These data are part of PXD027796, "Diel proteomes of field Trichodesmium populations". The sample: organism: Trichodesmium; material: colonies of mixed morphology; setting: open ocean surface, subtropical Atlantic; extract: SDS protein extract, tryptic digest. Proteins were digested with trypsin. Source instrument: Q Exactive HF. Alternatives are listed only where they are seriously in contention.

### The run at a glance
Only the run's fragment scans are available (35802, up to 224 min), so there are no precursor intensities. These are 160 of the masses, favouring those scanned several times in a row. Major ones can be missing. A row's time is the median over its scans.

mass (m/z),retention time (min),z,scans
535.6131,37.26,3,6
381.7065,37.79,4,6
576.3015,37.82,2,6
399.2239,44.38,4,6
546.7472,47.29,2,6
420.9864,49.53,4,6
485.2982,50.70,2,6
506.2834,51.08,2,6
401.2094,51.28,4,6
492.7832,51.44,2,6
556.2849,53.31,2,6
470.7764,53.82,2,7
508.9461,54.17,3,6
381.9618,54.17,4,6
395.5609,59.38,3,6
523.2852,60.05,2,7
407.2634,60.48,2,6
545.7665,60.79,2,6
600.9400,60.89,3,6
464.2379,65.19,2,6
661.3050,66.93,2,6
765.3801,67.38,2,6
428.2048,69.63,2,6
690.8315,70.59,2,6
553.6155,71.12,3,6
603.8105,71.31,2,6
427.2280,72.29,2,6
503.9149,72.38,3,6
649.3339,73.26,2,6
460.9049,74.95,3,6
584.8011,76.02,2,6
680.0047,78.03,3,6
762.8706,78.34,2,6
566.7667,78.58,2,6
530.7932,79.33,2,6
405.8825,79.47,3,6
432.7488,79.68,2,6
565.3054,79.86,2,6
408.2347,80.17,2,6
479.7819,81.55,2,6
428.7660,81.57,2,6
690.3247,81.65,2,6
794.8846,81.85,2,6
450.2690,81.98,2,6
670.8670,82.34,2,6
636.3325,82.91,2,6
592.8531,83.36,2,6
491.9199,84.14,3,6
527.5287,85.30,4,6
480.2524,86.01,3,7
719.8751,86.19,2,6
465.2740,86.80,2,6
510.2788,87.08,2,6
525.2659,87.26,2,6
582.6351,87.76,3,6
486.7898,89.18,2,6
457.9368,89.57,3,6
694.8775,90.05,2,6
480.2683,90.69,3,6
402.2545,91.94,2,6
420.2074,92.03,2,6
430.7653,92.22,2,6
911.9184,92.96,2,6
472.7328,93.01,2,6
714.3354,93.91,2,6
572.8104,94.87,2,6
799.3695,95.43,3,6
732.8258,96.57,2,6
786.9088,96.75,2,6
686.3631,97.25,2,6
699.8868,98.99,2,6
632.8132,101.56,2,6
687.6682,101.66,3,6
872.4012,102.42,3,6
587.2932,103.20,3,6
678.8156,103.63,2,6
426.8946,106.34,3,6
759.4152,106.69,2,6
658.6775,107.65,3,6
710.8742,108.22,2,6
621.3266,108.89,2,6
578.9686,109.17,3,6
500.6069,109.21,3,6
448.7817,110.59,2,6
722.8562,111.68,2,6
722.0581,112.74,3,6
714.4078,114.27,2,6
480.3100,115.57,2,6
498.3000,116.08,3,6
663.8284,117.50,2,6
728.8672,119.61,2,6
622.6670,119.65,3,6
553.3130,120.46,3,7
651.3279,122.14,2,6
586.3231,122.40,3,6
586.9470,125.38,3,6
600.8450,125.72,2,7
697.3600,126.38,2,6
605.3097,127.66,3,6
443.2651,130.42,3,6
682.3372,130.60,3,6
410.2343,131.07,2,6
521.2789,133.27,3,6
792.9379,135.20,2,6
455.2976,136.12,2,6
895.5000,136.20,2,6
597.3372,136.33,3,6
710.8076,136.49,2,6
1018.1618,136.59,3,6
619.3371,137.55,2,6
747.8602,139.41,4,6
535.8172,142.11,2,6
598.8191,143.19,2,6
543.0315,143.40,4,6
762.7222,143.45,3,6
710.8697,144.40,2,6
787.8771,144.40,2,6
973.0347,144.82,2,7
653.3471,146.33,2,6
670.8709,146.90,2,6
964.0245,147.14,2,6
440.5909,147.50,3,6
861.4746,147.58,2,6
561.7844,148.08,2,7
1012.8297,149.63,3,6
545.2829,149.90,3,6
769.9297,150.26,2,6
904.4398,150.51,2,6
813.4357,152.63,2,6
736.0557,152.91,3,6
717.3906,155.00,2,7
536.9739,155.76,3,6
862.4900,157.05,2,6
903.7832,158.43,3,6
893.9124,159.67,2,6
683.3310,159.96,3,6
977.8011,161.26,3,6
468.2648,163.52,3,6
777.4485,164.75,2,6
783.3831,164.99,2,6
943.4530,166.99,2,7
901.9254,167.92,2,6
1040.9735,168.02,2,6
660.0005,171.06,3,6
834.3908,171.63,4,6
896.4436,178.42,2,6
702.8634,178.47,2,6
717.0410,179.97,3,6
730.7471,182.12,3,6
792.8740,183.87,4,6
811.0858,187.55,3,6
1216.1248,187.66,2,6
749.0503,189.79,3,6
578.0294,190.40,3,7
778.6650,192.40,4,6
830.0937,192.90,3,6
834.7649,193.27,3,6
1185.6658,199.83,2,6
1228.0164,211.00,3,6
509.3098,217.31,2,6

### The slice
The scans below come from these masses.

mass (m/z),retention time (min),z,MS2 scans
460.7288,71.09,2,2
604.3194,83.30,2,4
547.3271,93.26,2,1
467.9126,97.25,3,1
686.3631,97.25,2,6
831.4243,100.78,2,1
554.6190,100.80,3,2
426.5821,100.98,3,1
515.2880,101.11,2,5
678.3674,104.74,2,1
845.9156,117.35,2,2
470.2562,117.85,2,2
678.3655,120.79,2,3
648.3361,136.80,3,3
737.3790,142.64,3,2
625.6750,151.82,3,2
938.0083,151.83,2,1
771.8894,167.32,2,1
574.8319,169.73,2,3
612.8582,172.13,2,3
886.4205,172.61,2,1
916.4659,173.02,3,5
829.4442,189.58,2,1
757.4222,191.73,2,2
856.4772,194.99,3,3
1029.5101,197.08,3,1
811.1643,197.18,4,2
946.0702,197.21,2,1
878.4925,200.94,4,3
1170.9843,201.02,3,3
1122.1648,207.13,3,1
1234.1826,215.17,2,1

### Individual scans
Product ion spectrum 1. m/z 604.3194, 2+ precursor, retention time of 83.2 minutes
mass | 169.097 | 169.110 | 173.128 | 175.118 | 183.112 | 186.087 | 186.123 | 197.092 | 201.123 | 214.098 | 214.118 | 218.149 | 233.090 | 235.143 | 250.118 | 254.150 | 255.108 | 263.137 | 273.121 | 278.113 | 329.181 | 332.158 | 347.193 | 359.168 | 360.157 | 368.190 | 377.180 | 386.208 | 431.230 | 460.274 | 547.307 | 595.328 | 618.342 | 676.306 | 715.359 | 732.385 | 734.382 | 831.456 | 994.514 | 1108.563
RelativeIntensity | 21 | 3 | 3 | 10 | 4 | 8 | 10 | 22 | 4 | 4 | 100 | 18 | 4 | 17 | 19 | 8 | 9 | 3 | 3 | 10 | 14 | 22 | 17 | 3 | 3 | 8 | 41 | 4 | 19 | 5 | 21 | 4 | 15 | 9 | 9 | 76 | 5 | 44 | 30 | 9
Ions assigned:
186.087: int(NA)
186.123: a2
197.092: b2-NH3
201.123: y2-NH3
214.118: b2
218.149: y2
235.143: int(YV-CO)
250.118: int(NY-CO)
255.108: int(NAS-H2O)
263.137: int(YV)
273.121: int(NAS)
278.113: int(NY)
329.181: y3-H2O
347.193: y3
359.168: b3-H2O
360.157: b3-NH3
377.180: b3
460.274: y4
547.307: y5
618.342: y6
715.359: y7-NH3
732.385: y7
831.456: y8
994.514: y9
1108.563: y10
First choice: VNYVNASIEAK, very high, 99%

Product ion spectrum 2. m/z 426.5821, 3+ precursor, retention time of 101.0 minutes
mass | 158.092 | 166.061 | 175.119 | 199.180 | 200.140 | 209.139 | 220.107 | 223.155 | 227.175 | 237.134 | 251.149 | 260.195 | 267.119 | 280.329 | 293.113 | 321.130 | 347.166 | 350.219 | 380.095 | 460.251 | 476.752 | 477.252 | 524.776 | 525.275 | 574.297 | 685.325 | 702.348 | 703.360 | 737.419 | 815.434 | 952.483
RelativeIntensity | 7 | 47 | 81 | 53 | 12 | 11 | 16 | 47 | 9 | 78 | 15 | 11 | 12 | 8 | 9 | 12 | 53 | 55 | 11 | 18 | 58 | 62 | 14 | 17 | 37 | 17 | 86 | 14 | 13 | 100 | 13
Ions assigned: nothing assigned
First choice: no peptide assigned

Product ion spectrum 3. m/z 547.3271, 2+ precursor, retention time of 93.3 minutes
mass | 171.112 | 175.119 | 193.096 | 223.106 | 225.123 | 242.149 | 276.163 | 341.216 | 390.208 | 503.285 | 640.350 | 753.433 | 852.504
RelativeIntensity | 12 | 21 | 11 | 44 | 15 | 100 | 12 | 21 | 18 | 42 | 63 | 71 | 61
Ions assigned:
175.119: y1
225.123: b2-NH3
242.149: b2
341.216: b3
390.208: y4
640.350: y6
753.433: y7
852.504: y8
First choice: LQVLHLAGSR, very high, 99%

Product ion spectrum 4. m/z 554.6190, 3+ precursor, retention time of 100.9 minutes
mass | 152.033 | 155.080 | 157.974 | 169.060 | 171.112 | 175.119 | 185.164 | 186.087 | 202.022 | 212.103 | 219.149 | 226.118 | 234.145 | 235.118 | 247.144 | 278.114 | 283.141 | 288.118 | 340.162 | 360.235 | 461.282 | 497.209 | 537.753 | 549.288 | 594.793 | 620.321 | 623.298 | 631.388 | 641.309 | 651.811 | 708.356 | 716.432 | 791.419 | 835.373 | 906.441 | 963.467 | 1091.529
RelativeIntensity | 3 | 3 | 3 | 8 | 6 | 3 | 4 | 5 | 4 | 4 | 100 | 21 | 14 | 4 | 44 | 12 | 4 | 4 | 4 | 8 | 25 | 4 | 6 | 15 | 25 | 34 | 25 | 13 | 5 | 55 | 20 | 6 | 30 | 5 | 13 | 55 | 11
Ions assigned:
155.080: int(GP)
171.112: int(IG)
186.087: int(QG)
212.103: int(GGP)
219.149: a2
226.118: int(PQ)
247.144: b2
283.141: int(GPQ)
340.162: int(GGPQ)
461.282: y4
537.753: y10-NH3++
594.793: y11++
623.298: y12++
631.388: y6
651.811: y13++
708.356: y14++
791.419: y7
906.441: y8
963.467: y9
1091.529: y10
First choice: FVIGGPQGDC[Carbamidomethyl]GLTGRK, very high, 99%

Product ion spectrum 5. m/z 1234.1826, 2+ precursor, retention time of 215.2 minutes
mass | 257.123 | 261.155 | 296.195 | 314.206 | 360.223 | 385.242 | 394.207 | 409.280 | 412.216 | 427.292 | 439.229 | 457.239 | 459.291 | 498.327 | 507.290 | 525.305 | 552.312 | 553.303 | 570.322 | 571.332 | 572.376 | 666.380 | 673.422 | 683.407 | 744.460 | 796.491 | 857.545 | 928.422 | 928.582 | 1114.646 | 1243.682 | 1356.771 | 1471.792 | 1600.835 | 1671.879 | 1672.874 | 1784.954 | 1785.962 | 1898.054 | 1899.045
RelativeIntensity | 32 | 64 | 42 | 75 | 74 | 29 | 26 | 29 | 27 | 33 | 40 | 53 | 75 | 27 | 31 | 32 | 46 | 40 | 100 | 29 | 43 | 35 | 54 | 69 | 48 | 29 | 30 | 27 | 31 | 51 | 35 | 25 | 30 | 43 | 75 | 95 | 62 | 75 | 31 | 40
Ions assigned:
257.123: b3
261.155: y2
296.195: int(SLL-H2O)
314.206: int(SLL)
360.223: y3
385.242: int(ATLV)
427.292: int(SLLI)
439.229: b5-H2O
457.239: b5
459.291: y4
552.312: b6-H2O
553.303: b6-NH3
570.322: b6
572.376: y5
666.380: b7-NH3
673.422: y6
683.407: b7
744.460: y7
796.491: b8
857.545: y8
928.582: y9
1114.646: y11
1243.682: y12
1356.771: y13
1471.792: y14
1600.835: y15
1671.879: y16
1672.874: y16 isotope
1784.954: y17
1785.962: y17 isotope
1898.054: y18
1899.045: y18 isotope
First choice: AGQSLLIIAEDIEGEALATLVVNK, very high, 99%

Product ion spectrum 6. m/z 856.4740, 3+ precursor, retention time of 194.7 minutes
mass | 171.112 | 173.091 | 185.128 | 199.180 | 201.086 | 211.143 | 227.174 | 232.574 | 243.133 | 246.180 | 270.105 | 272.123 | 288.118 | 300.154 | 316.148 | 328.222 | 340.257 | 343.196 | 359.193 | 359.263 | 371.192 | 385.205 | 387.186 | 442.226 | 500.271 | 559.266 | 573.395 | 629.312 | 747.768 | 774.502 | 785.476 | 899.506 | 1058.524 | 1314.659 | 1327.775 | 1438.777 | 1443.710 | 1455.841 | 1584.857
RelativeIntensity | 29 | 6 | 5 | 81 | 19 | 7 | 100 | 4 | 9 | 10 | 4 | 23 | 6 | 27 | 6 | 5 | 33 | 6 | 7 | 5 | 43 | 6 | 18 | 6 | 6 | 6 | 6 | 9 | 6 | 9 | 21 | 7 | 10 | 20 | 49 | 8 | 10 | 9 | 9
Ions assigned: nothing assigned
First choice: unidentified

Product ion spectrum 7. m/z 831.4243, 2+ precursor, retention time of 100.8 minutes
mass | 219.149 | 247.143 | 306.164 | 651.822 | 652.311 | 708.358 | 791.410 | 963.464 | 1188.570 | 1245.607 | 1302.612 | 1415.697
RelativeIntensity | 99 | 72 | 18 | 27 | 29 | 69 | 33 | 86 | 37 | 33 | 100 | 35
The same neutral mass as scan 4, in a different charge state and at about the same time. The peaks in common include scan 4's b2, y7, y9, y13++ and y14++.
Ions assigned:
219.149: a2
247.143: b2
651.822: y13++
708.358: y14++
791.410: y7
963.464: y9
1188.570: y11
1245.607: y12
1302.612: b13
1415.697: y14
First choice: FVIGGPQGDC[Carbamidomethyl]GLTGRK, high, 90%

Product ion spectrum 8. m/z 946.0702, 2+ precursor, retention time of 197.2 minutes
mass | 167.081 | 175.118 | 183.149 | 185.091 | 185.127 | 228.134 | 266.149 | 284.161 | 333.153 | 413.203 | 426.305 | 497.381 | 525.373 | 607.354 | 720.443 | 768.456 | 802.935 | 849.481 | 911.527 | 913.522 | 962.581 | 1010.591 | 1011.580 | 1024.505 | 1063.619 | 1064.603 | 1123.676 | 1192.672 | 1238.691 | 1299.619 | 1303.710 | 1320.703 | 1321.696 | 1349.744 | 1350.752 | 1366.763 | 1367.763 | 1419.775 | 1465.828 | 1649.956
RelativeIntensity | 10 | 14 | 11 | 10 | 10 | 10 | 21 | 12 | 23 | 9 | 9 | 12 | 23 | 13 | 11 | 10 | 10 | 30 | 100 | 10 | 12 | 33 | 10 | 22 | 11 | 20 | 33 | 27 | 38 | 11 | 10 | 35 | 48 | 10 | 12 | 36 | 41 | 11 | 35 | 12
Ions assigned:
175.118: y1
185.127: int(IA)
228.134: int(VQ)
426.305: b4
497.381: a5
525.373: b5
768.456: b7
911.527: y8
1010.591: y9
1123.676: y10
1238.691: y11
1349.744: y12-NH3
1350.752: y12-NH3 isotope
1366.763: y12
1367.763: y12 isotope
1465.828: y13
1649.956: y15
First choice: KIALVQDLVPVLEQVAR, very high, 99%

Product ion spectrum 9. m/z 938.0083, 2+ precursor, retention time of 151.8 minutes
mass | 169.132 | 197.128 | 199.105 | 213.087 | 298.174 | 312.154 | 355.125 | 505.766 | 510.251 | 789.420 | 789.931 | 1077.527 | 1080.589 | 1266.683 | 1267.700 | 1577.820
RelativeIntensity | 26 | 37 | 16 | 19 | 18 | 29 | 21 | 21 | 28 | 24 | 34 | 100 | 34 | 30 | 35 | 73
Ions assigned:
169.132: a2
197.128: b2
199.105: int(PT)
213.087: int(PD)
298.174: b3
312.154: int(PDV)
510.251: b5
789.420: y14++
1080.589: y9
1266.683: y11
1577.820: y14
First choice: VPTPDVSVVDLTFKTEK, high, 90%

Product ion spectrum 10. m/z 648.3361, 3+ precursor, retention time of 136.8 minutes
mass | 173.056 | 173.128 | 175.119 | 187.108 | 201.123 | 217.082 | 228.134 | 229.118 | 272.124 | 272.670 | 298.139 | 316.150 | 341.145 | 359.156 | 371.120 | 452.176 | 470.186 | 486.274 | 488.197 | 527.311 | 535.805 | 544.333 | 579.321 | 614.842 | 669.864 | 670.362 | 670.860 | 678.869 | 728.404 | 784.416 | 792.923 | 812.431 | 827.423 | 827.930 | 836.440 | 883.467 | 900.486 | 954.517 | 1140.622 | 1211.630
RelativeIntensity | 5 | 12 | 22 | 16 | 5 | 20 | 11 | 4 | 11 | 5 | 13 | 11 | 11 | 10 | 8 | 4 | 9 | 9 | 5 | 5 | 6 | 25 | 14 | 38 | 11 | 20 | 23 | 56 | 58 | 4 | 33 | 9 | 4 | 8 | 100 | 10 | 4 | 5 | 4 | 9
Ions assigned: nothing assigned
First choice: unidentified

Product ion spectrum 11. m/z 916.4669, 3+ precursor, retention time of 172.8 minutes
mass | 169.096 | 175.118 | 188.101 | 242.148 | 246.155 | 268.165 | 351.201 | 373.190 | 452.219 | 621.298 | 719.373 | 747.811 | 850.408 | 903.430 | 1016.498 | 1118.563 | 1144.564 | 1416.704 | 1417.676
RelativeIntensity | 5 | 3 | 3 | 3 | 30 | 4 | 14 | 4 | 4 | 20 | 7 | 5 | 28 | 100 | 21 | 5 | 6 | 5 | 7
Ions assigned:
169.096: int(PA)
175.118: y1
242.148: int(QL)
246.155: y2
268.165: int(PAV)
373.190: int(QLM)
452.219: y8++
621.298: y5
719.373: b6
850.408: b7
903.430: y8
1016.498: y9
1144.564: y10
First choice: DSFKQLMPAVTIGNTQIPANPYDAR, high, 90%

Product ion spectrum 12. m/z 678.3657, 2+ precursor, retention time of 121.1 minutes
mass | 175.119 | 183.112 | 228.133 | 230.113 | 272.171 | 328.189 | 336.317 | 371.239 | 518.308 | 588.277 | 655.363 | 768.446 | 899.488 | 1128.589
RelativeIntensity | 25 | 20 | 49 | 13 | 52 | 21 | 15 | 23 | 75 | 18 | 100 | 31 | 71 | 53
Ions assigned:
175.119: y1
228.133: b2
230.113: int(TQ)
272.171: y2
328.189: y5++
371.239: y3
518.308: y4
588.277: b5
655.363: y5
768.446: y6
899.488: y7
1128.589: y9
First choice: LNTQMIHFVPR, high, 85%; else LNTQMLHFVPR, very low, 15%

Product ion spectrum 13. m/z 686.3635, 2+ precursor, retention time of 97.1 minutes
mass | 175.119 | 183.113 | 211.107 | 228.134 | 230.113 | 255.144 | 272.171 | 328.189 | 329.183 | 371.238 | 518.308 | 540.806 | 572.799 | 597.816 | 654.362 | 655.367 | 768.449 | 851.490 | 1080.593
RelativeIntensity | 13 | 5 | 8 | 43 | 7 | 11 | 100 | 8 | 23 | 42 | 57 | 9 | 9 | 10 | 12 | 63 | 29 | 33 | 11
Against scan 12, this peptide measures about 16.00 Da heavier. Shared peaks include scan 12's b2, y1, y2, y3, y4, y5, y5++ and y6.
Ions assigned:
175.119: y1
211.107: b2-NH3
228.134: b2
230.113: int(TQ)
255.144: y2-NH3
272.171: y2
328.189: y5++
329.183: b3
371.238: y3
518.308: y4
572.799: y9++
654.362: precursor-CH4SO++
655.367: y5
768.449: y6
851.490: y7-CH4SO
1080.593: y9-CH4SO
First choice: LNTQM[Oxidation]IHFVPR, high, 85%; else LNTQM[Oxidation]LHFVPR, very low, 15%

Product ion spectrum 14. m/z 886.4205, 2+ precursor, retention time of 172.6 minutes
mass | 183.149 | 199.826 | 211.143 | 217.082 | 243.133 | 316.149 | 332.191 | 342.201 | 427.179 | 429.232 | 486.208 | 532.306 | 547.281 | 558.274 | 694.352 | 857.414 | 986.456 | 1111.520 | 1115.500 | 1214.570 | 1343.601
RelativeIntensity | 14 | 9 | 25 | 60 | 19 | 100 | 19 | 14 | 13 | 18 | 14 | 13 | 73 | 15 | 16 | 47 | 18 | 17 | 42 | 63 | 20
Ions assigned:
217.082: b2
243.133: int(LE)
316.149: b3
332.191: y3
342.201: int(VLE)
429.232: b4
547.281: y5
558.274: b5
694.352: y6
857.414: y7
986.456: y8
1115.500: y9
1214.570: y10
1343.601: y11
First choice: TDVLEVEEYFSQGQK, very high, 99%

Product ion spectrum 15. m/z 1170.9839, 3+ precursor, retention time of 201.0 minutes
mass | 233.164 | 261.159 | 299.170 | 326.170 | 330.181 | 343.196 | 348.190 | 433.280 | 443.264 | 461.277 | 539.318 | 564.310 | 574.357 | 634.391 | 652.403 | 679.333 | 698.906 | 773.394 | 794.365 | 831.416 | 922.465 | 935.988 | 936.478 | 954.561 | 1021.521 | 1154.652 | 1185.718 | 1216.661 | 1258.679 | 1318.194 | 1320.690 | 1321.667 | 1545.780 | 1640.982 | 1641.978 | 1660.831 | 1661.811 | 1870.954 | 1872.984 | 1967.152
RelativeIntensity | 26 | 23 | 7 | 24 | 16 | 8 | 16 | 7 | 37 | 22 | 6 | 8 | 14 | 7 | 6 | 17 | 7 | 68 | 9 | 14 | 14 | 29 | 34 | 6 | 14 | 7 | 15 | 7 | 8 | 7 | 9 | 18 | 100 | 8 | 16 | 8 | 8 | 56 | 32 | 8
Ions assigned:
233.164: a2
261.159: b2
299.170: int(QGL)
326.170: int(PLD)
330.181: b3-H2O
343.196: int(IQT)
348.190: b3
433.280: a4
443.264: b4-H2O
461.277: b4
539.318: int(PVIQT)
564.310: y4
574.357: b5
652.403: int(PVIQTL)
679.333: y5
698.906: b13-H2O++
773.394: y13++
794.365: y6
922.465: y7
935.988: y16++
1021.521: y8
1185.718: b11
1320.690: y11
1545.780: y13
1640.982: b15
1660.831: y14
1870.954: y16
First choice: FISLISSKPVIQTLLPLDPQGLEVKDDEIFR, high, 90%

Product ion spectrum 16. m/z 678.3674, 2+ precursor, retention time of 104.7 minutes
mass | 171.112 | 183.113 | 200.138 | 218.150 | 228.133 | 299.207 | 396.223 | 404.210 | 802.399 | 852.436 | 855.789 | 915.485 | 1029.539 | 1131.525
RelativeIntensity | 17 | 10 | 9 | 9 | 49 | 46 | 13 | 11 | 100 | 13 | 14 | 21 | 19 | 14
Ions assigned:
171.112: b2
200.138: a3
218.150: y2
228.133: b3
404.210: y4
802.399: y9
915.485: y10
1029.539: y11
First choice: LGGVNLGGGNLGEAK, very high, 99%

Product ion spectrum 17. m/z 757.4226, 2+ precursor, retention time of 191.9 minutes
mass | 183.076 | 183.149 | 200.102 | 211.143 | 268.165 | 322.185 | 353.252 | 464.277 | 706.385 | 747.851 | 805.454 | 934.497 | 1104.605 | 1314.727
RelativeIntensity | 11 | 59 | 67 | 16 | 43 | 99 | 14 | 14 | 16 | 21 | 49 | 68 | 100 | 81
Ions assigned:
183.076: b2-NH3
183.149: int(PL-CO)
200.102: b2
211.143: int(PL)
268.165: int(PLG)
322.185: y2
706.385: y6
805.454: y7
934.497: y8
1104.605: y10
1314.727: y12
First choice: AQPLGIEVIVGDFR, high, 90%

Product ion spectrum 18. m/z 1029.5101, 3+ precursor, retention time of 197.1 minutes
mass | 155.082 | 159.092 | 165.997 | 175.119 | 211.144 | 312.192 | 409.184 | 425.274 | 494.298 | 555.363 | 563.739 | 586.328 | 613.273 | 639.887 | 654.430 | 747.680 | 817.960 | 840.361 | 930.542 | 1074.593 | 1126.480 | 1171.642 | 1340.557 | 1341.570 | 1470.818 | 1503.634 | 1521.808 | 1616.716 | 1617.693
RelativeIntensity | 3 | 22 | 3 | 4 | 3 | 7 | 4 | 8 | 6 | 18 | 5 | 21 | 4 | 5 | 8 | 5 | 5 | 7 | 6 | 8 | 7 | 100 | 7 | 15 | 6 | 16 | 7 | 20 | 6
Ions assigned:
155.082: int(PG)
159.092: imm. W
175.119: y1
211.144: int(PL)
409.184: b4
555.363: y5
586.328: y11++
654.430: y6
930.542: y8
1074.593: y10
1171.642: y11
First choice: HGVDPDPHGNQVDYVWVPGSFEVPLVAR, high, 90%

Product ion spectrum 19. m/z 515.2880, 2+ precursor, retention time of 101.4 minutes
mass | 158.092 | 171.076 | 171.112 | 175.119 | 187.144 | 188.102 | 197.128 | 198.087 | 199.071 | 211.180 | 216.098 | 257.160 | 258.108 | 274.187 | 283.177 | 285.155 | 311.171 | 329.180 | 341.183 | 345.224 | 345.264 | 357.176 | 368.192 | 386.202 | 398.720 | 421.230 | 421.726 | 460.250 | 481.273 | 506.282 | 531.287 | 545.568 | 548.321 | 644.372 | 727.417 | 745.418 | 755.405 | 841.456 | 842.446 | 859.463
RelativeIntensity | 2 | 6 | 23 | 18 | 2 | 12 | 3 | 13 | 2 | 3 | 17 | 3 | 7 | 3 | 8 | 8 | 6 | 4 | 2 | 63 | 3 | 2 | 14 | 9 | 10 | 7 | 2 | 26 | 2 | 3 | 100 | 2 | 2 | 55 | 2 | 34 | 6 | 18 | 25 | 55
Ions assigned:
158.092: y1-NH3
171.112: b2
175.119: y1
188.102: int(NT-CO)
198.087: int(NT-H2O)
216.098: int(NT)
257.160: a3
258.108: int(ADA)
274.187: y2
285.155: b3
311.171: int(INT-H2O)
329.180: int(INT)
345.224: y3
357.176: int(ADAV)
368.192: b4-H2O
386.202: b4
421.230: y8-H2O++
460.250: y4
481.273: b5-H2O
506.282: precursor-H2O++
531.287: y5
644.372: y6
745.418: y7
841.456: y8-H2O
859.463: y8
First choice: GINTLADAVR, very high, 99%

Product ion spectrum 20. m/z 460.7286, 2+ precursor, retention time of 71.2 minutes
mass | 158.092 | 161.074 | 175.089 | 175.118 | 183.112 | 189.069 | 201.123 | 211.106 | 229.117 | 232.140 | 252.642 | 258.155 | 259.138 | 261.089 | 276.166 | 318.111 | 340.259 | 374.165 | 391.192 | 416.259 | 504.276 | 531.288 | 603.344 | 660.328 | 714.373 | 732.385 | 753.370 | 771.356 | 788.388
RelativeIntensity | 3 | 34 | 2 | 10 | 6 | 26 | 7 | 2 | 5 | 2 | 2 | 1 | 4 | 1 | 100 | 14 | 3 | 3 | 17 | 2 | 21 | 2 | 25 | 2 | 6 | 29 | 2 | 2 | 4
Ions assigned: nothing assigned
First choice: not identified

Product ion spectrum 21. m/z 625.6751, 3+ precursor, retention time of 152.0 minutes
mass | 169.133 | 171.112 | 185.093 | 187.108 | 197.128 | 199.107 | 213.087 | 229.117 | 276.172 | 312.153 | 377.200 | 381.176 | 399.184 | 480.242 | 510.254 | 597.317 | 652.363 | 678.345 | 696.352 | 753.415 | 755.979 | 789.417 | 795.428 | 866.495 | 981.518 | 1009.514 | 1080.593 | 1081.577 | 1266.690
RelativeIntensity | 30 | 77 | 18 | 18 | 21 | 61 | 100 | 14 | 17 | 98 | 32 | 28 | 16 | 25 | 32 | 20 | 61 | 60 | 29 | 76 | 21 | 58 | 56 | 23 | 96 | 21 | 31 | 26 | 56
Same neutral mass as scan 9, at another charge and at about the same time. Recurring here: scan 9's b2, b5, y9, y11 and y14++.
Ions assigned:
169.133: a2
171.112: int(PT-CO)
185.093: int(PD-CO)
187.108: int(VS)
197.128: b2
199.107: int(PT)
213.087: int(PD)
229.117: int(DL)
276.172: int(FK)
312.153: int(PDV)
377.200: y3
399.184: int(PDVS)
510.254: b5
652.363: y5
678.345: b7-H2O
696.352: b7
753.415: y6
789.417: y14++
795.428: b8
866.495: y7
981.518: y8
1009.514: b10
1080.593: y9
1266.690: y11
First choice: VPTPDVSVVDLTFKTEK, very high, 98%

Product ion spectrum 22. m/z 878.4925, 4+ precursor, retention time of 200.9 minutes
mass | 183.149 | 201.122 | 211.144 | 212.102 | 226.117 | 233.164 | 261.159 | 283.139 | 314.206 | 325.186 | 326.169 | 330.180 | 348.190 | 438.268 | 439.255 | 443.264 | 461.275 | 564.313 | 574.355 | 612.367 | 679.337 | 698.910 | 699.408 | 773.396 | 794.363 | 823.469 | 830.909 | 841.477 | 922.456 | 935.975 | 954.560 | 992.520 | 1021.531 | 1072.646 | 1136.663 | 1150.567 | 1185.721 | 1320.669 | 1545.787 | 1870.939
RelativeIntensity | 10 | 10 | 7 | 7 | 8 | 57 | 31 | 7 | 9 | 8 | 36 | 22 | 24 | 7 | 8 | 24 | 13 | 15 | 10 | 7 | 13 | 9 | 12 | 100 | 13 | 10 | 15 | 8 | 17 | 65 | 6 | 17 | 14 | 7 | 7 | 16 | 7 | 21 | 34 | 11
The same neutral mass as scan 15, in a different charge state and at about the same time. Shared peaks include scan 15's y6, y7, y8, y11, y13, y13++, y16 and y16++.
Ions assigned:
183.149: int(LP-CO)
201.122: int(IS)
211.144: int(LP)
226.117: int(PQ)
233.164: a2
261.159: b2
283.139: int(PQG)
314.206: int(ISL)
326.169: int(PLD)
330.180: b3-H2O
348.190: b3
438.268: int(PVIQ)
439.255: int(LPLD)
443.264: b4-H2O
461.275: b4
564.313: y4
574.355: b5
679.337: y5
698.910: b13-H2O++
699.408: b13-NH3++
773.396: y13++
794.363: y6
830.909: y14++
922.456: y7
935.975: y16++
992.520: y17++
1021.531: y8
1072.646: b10
1150.567: y9
1185.721: b11
1320.669: y11
1545.787: y13
1870.939: y16
First choice: FISLISSKPVIQTLLPLDPQGLEVKDDEIFR, very high, 99%

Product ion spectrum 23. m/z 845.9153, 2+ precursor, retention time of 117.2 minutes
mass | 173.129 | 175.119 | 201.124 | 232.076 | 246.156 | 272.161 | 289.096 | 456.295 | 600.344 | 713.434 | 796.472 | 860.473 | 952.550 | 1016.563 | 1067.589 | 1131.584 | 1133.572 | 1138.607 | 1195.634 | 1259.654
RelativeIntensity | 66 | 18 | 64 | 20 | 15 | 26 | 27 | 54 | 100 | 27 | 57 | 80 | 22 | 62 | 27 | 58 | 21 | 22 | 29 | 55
Ions assigned:
173.129: a2
175.119: y1
201.124: b2
232.076: int(AC[Carbamidomethyl])
246.156: y2
272.161: b3
289.096: int(AC[Carbamidomethyl]G)
456.295: y4
600.344: y6
713.434: y7
796.472: y8-CH4SO
860.473: y8
1016.563: y10
1067.589: y11-CH4SO
1131.584: y11
1259.654: y13
First choice: SIAC[Carbamidomethyl]GADGVM[Oxidation]IGSPIAR, very high, 99%

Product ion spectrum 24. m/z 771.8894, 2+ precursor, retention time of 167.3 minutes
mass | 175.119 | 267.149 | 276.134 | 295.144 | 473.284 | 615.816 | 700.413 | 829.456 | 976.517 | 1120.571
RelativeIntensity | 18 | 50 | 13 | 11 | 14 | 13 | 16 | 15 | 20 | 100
Ions assigned:
175.119: y1
267.149: a2
276.134: int(FQ)
295.144: b2
473.284: y4
615.816: y11-H2O++
700.413: y6
829.456: y7
976.517: y8
1120.571: y10
First choice: FFQGSFENLANIR, very high, 99%

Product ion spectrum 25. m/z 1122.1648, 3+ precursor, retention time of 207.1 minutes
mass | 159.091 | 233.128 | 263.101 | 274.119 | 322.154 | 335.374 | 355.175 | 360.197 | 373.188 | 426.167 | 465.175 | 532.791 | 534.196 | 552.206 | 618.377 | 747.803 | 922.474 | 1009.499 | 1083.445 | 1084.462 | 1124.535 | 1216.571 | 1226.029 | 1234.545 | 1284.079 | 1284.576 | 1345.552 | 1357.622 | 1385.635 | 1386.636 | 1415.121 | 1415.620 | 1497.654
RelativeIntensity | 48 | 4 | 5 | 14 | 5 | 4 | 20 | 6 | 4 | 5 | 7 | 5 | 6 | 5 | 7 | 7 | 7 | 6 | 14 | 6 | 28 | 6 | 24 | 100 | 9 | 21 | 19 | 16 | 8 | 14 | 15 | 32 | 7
Ions assigned:
159.091: imm. W
263.101: int(DF)
274.119: int(SW)
355.175: b3-H2O
360.197: y3
373.188: b3
426.167: int(YDF)
465.175: int(WYD)
552.206: int(SWYD)
922.474: y9
1009.499: y10
1226.029: y23-NH3++
1234.545: y23++
1284.079: y24++
1284.576: y24++ isotope
1357.622: y25++
1385.635: y14
1386.636: y14 isotope
1415.121: y26++
1415.620: y26++ isotope
First choice: VSWYDFVPTLNPYMEDFDGGSGSLSAFGQR with a sodium ion in place of a proton (+21.982 Da) (unlocalised), low, 40%

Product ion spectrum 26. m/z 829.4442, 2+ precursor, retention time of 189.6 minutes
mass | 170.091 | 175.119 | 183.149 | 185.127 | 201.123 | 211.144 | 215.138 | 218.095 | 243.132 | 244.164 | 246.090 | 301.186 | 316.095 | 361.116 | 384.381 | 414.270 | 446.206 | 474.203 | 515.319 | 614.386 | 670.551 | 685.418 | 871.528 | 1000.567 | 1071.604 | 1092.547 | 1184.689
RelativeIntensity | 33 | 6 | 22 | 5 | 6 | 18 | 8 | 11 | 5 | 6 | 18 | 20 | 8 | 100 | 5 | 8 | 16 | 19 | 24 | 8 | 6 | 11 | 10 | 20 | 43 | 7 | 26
Ions assigned:
185.127: int(LA)
201.123: int(VT)
215.138: int(TL)
218.095: a2
244.164: y2
246.090: b2
301.186: y3
361.116: b3
414.270: y4
446.206: a4
474.203: b4
515.319: y5
614.386: y6
685.418: y7
871.528: y9
1000.567: y10
1071.604: y11
1184.689: y12
First choice: [Carbamidomethyl]-GMDILAESVAVTLGPK, low, 60%; else GM[Carbamidomethyl]DILAESVAVTLGPK, very low, 10%

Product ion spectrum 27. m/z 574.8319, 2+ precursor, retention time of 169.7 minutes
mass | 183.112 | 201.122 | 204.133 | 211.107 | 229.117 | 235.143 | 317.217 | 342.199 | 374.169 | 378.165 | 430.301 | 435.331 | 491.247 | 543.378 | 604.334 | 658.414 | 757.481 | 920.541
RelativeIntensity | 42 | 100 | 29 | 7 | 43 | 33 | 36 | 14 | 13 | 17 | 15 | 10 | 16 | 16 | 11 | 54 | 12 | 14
Ions assigned:
201.122: a2
204.133: y2
211.107: b2-H2O
229.117: b2
317.217: y3
342.199: int(DIL)
374.169: b3-H2O
378.165: int(YVD)
430.301: y4
491.247: b4
543.378: y5
658.414: y6
757.481: y7
920.541: y8
First choice: EVYVDILLGK, very high, 99%

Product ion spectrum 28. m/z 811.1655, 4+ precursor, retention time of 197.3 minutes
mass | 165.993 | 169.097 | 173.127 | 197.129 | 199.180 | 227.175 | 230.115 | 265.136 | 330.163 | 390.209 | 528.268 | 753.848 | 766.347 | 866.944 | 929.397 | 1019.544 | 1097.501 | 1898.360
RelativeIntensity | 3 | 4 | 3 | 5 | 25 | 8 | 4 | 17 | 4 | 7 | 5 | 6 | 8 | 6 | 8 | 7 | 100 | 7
Ions assigned:
169.097: int(PA)
197.129: int(VP)
199.180: a2
227.175: b2
230.115: int(TQ)
390.209: y3
528.268: b5
766.347: y6
866.944: b16++
929.397: y7
1019.544: b9
1097.501: y9
First choice: LIDDASKYLGEQVTQAVITVPAYFNDSQR, high, 90%

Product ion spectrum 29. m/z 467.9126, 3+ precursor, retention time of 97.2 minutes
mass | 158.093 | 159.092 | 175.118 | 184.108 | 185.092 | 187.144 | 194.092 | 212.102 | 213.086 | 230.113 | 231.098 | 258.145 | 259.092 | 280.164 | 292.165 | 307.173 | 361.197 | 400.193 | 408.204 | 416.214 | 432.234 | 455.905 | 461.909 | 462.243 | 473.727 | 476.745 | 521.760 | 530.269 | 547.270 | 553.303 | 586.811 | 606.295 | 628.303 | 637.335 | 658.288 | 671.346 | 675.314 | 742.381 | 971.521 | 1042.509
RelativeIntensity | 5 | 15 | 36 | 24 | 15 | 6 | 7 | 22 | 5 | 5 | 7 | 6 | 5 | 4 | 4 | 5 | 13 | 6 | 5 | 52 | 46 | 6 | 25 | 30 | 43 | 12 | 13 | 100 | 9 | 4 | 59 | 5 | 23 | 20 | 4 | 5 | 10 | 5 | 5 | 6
Ions assigned:
158.093: y1-NH3
159.092: imm. W
175.118: y1
212.102: b2-H2O
213.086: b2-NH3
230.113: b2
361.197: y2
400.193: int(DRQ)
416.214: y6++
432.234: y3
461.909: precursor-H2O+++
462.243: precursor-H2O+++ isotope
473.727: y7++
476.745: b8-H2O++
521.760: y8-NH3++
530.269: y8++
553.303: b5-H2O
586.811: y9++
637.335: y10++
658.288: y5-NH3
675.314: y5
1042.509: y8-NH3
First choice: QTILDRQDAWR, very high, 99%

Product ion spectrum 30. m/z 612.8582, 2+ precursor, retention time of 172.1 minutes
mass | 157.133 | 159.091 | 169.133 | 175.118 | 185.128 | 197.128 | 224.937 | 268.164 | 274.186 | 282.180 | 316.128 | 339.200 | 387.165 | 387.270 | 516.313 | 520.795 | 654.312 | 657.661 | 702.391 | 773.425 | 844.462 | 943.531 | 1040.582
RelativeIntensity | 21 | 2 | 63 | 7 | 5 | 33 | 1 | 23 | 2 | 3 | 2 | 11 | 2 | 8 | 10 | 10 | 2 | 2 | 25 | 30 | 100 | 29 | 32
Ions assigned: nothing assigned
First choice: no peptide assigned

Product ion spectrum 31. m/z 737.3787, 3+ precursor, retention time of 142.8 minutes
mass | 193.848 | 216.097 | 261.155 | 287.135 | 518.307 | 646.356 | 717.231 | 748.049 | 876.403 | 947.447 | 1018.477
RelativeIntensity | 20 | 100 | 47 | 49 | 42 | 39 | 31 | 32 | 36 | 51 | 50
Ions assigned:
216.097: b2
261.155: y2
287.135: b3
518.307: int(PGHLL)
646.356: y6
876.403: y8
947.447: y9
1018.477: y10
First choice: TNAQPGHLLLFAADDANTVNK, high, 90%

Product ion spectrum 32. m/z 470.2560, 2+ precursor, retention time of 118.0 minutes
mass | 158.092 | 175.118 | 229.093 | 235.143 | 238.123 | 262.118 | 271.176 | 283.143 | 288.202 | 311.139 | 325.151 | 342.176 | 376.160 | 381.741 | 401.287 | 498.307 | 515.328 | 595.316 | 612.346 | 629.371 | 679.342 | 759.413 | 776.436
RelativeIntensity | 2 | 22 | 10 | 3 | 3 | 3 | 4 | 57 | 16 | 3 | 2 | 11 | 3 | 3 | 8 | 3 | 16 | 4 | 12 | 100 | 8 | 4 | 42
Ions assigned:
158.092: y1-NH3
175.118: y1
229.093: int(NN)
262.118: int(FN)
271.176: y2-NH3
283.143: a2
288.202: y2
311.139: b2
342.176: int(NNL)
376.160: int(FNN)
401.287: y3
498.307: y4-NH3
515.328: y4
612.346: y5-NH3
629.371: y5
759.413: y6-NH3
776.436: y6
First choice: YFNNLIR, very high, 99%

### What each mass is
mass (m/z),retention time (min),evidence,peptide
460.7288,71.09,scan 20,not assigned
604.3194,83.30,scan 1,VNYVNASIEAK
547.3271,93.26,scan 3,LQVLHLAGSR
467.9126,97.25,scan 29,QTILDRQDAWR
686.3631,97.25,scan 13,LNTQM[Oxidation]IHFVPR
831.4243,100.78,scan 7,FVIGGPQGDC[Carbamidomethyl]GLTGRK
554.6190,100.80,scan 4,FVIGGPQGDC[Carbamidomethyl]GLTGRK
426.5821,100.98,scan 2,not assigned
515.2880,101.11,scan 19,GINTLADAVR
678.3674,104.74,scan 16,LGGVNLGGGNLGEAK
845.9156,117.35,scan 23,SIAC[Carbamidomethyl]GADGVM[Oxidation]IGSPIAR
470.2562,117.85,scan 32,YFNNLIR
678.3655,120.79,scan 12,LNTQMIHFVPR
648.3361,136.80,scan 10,not assigned
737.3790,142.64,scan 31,TNAQPGHLLLFAADDANTVNK
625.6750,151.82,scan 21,VPTPDVSVVDLTFKTEK
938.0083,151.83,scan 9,VPTPDVSVVDLTFKTEK
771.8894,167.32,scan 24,FFQGSFENLANIR
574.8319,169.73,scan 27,EVYVDILLGK
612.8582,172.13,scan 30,not assigned
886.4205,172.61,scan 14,TDVLEVEEYFSQGQK
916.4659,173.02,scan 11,DSFKQLMPAVTIGNTQIPANPYDAR
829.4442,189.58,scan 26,[Carbamidomethyl]-GMDILAESVAVTLGPK (uncertain)
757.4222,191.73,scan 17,AQPLGIEVIVGDFR
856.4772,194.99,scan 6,not assigned
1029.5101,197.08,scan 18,HGVDPDPHGNQVDYVWVPGSFEVPLVAR
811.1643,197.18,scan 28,LIDDASKYLGEQVTQAVITVPAYFNDSQR
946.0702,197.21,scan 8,KIALVQDLVPVLEQVAR
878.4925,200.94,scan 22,FISLISSKPVIQTLLPLDPQGLEVKDDEIFR
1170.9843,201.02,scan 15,FISLISSKPVIQTLLPLDPQGLEVKDDEIFR
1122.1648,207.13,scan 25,"VSWYDFVPTLNPYMEDFDGGSGSLSAFGQR plus a sodium ion in place of a proton (+21.982 Da), site not determined (only a guess)"
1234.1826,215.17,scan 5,AGQSLLIIAEDIEGEALATLVVNK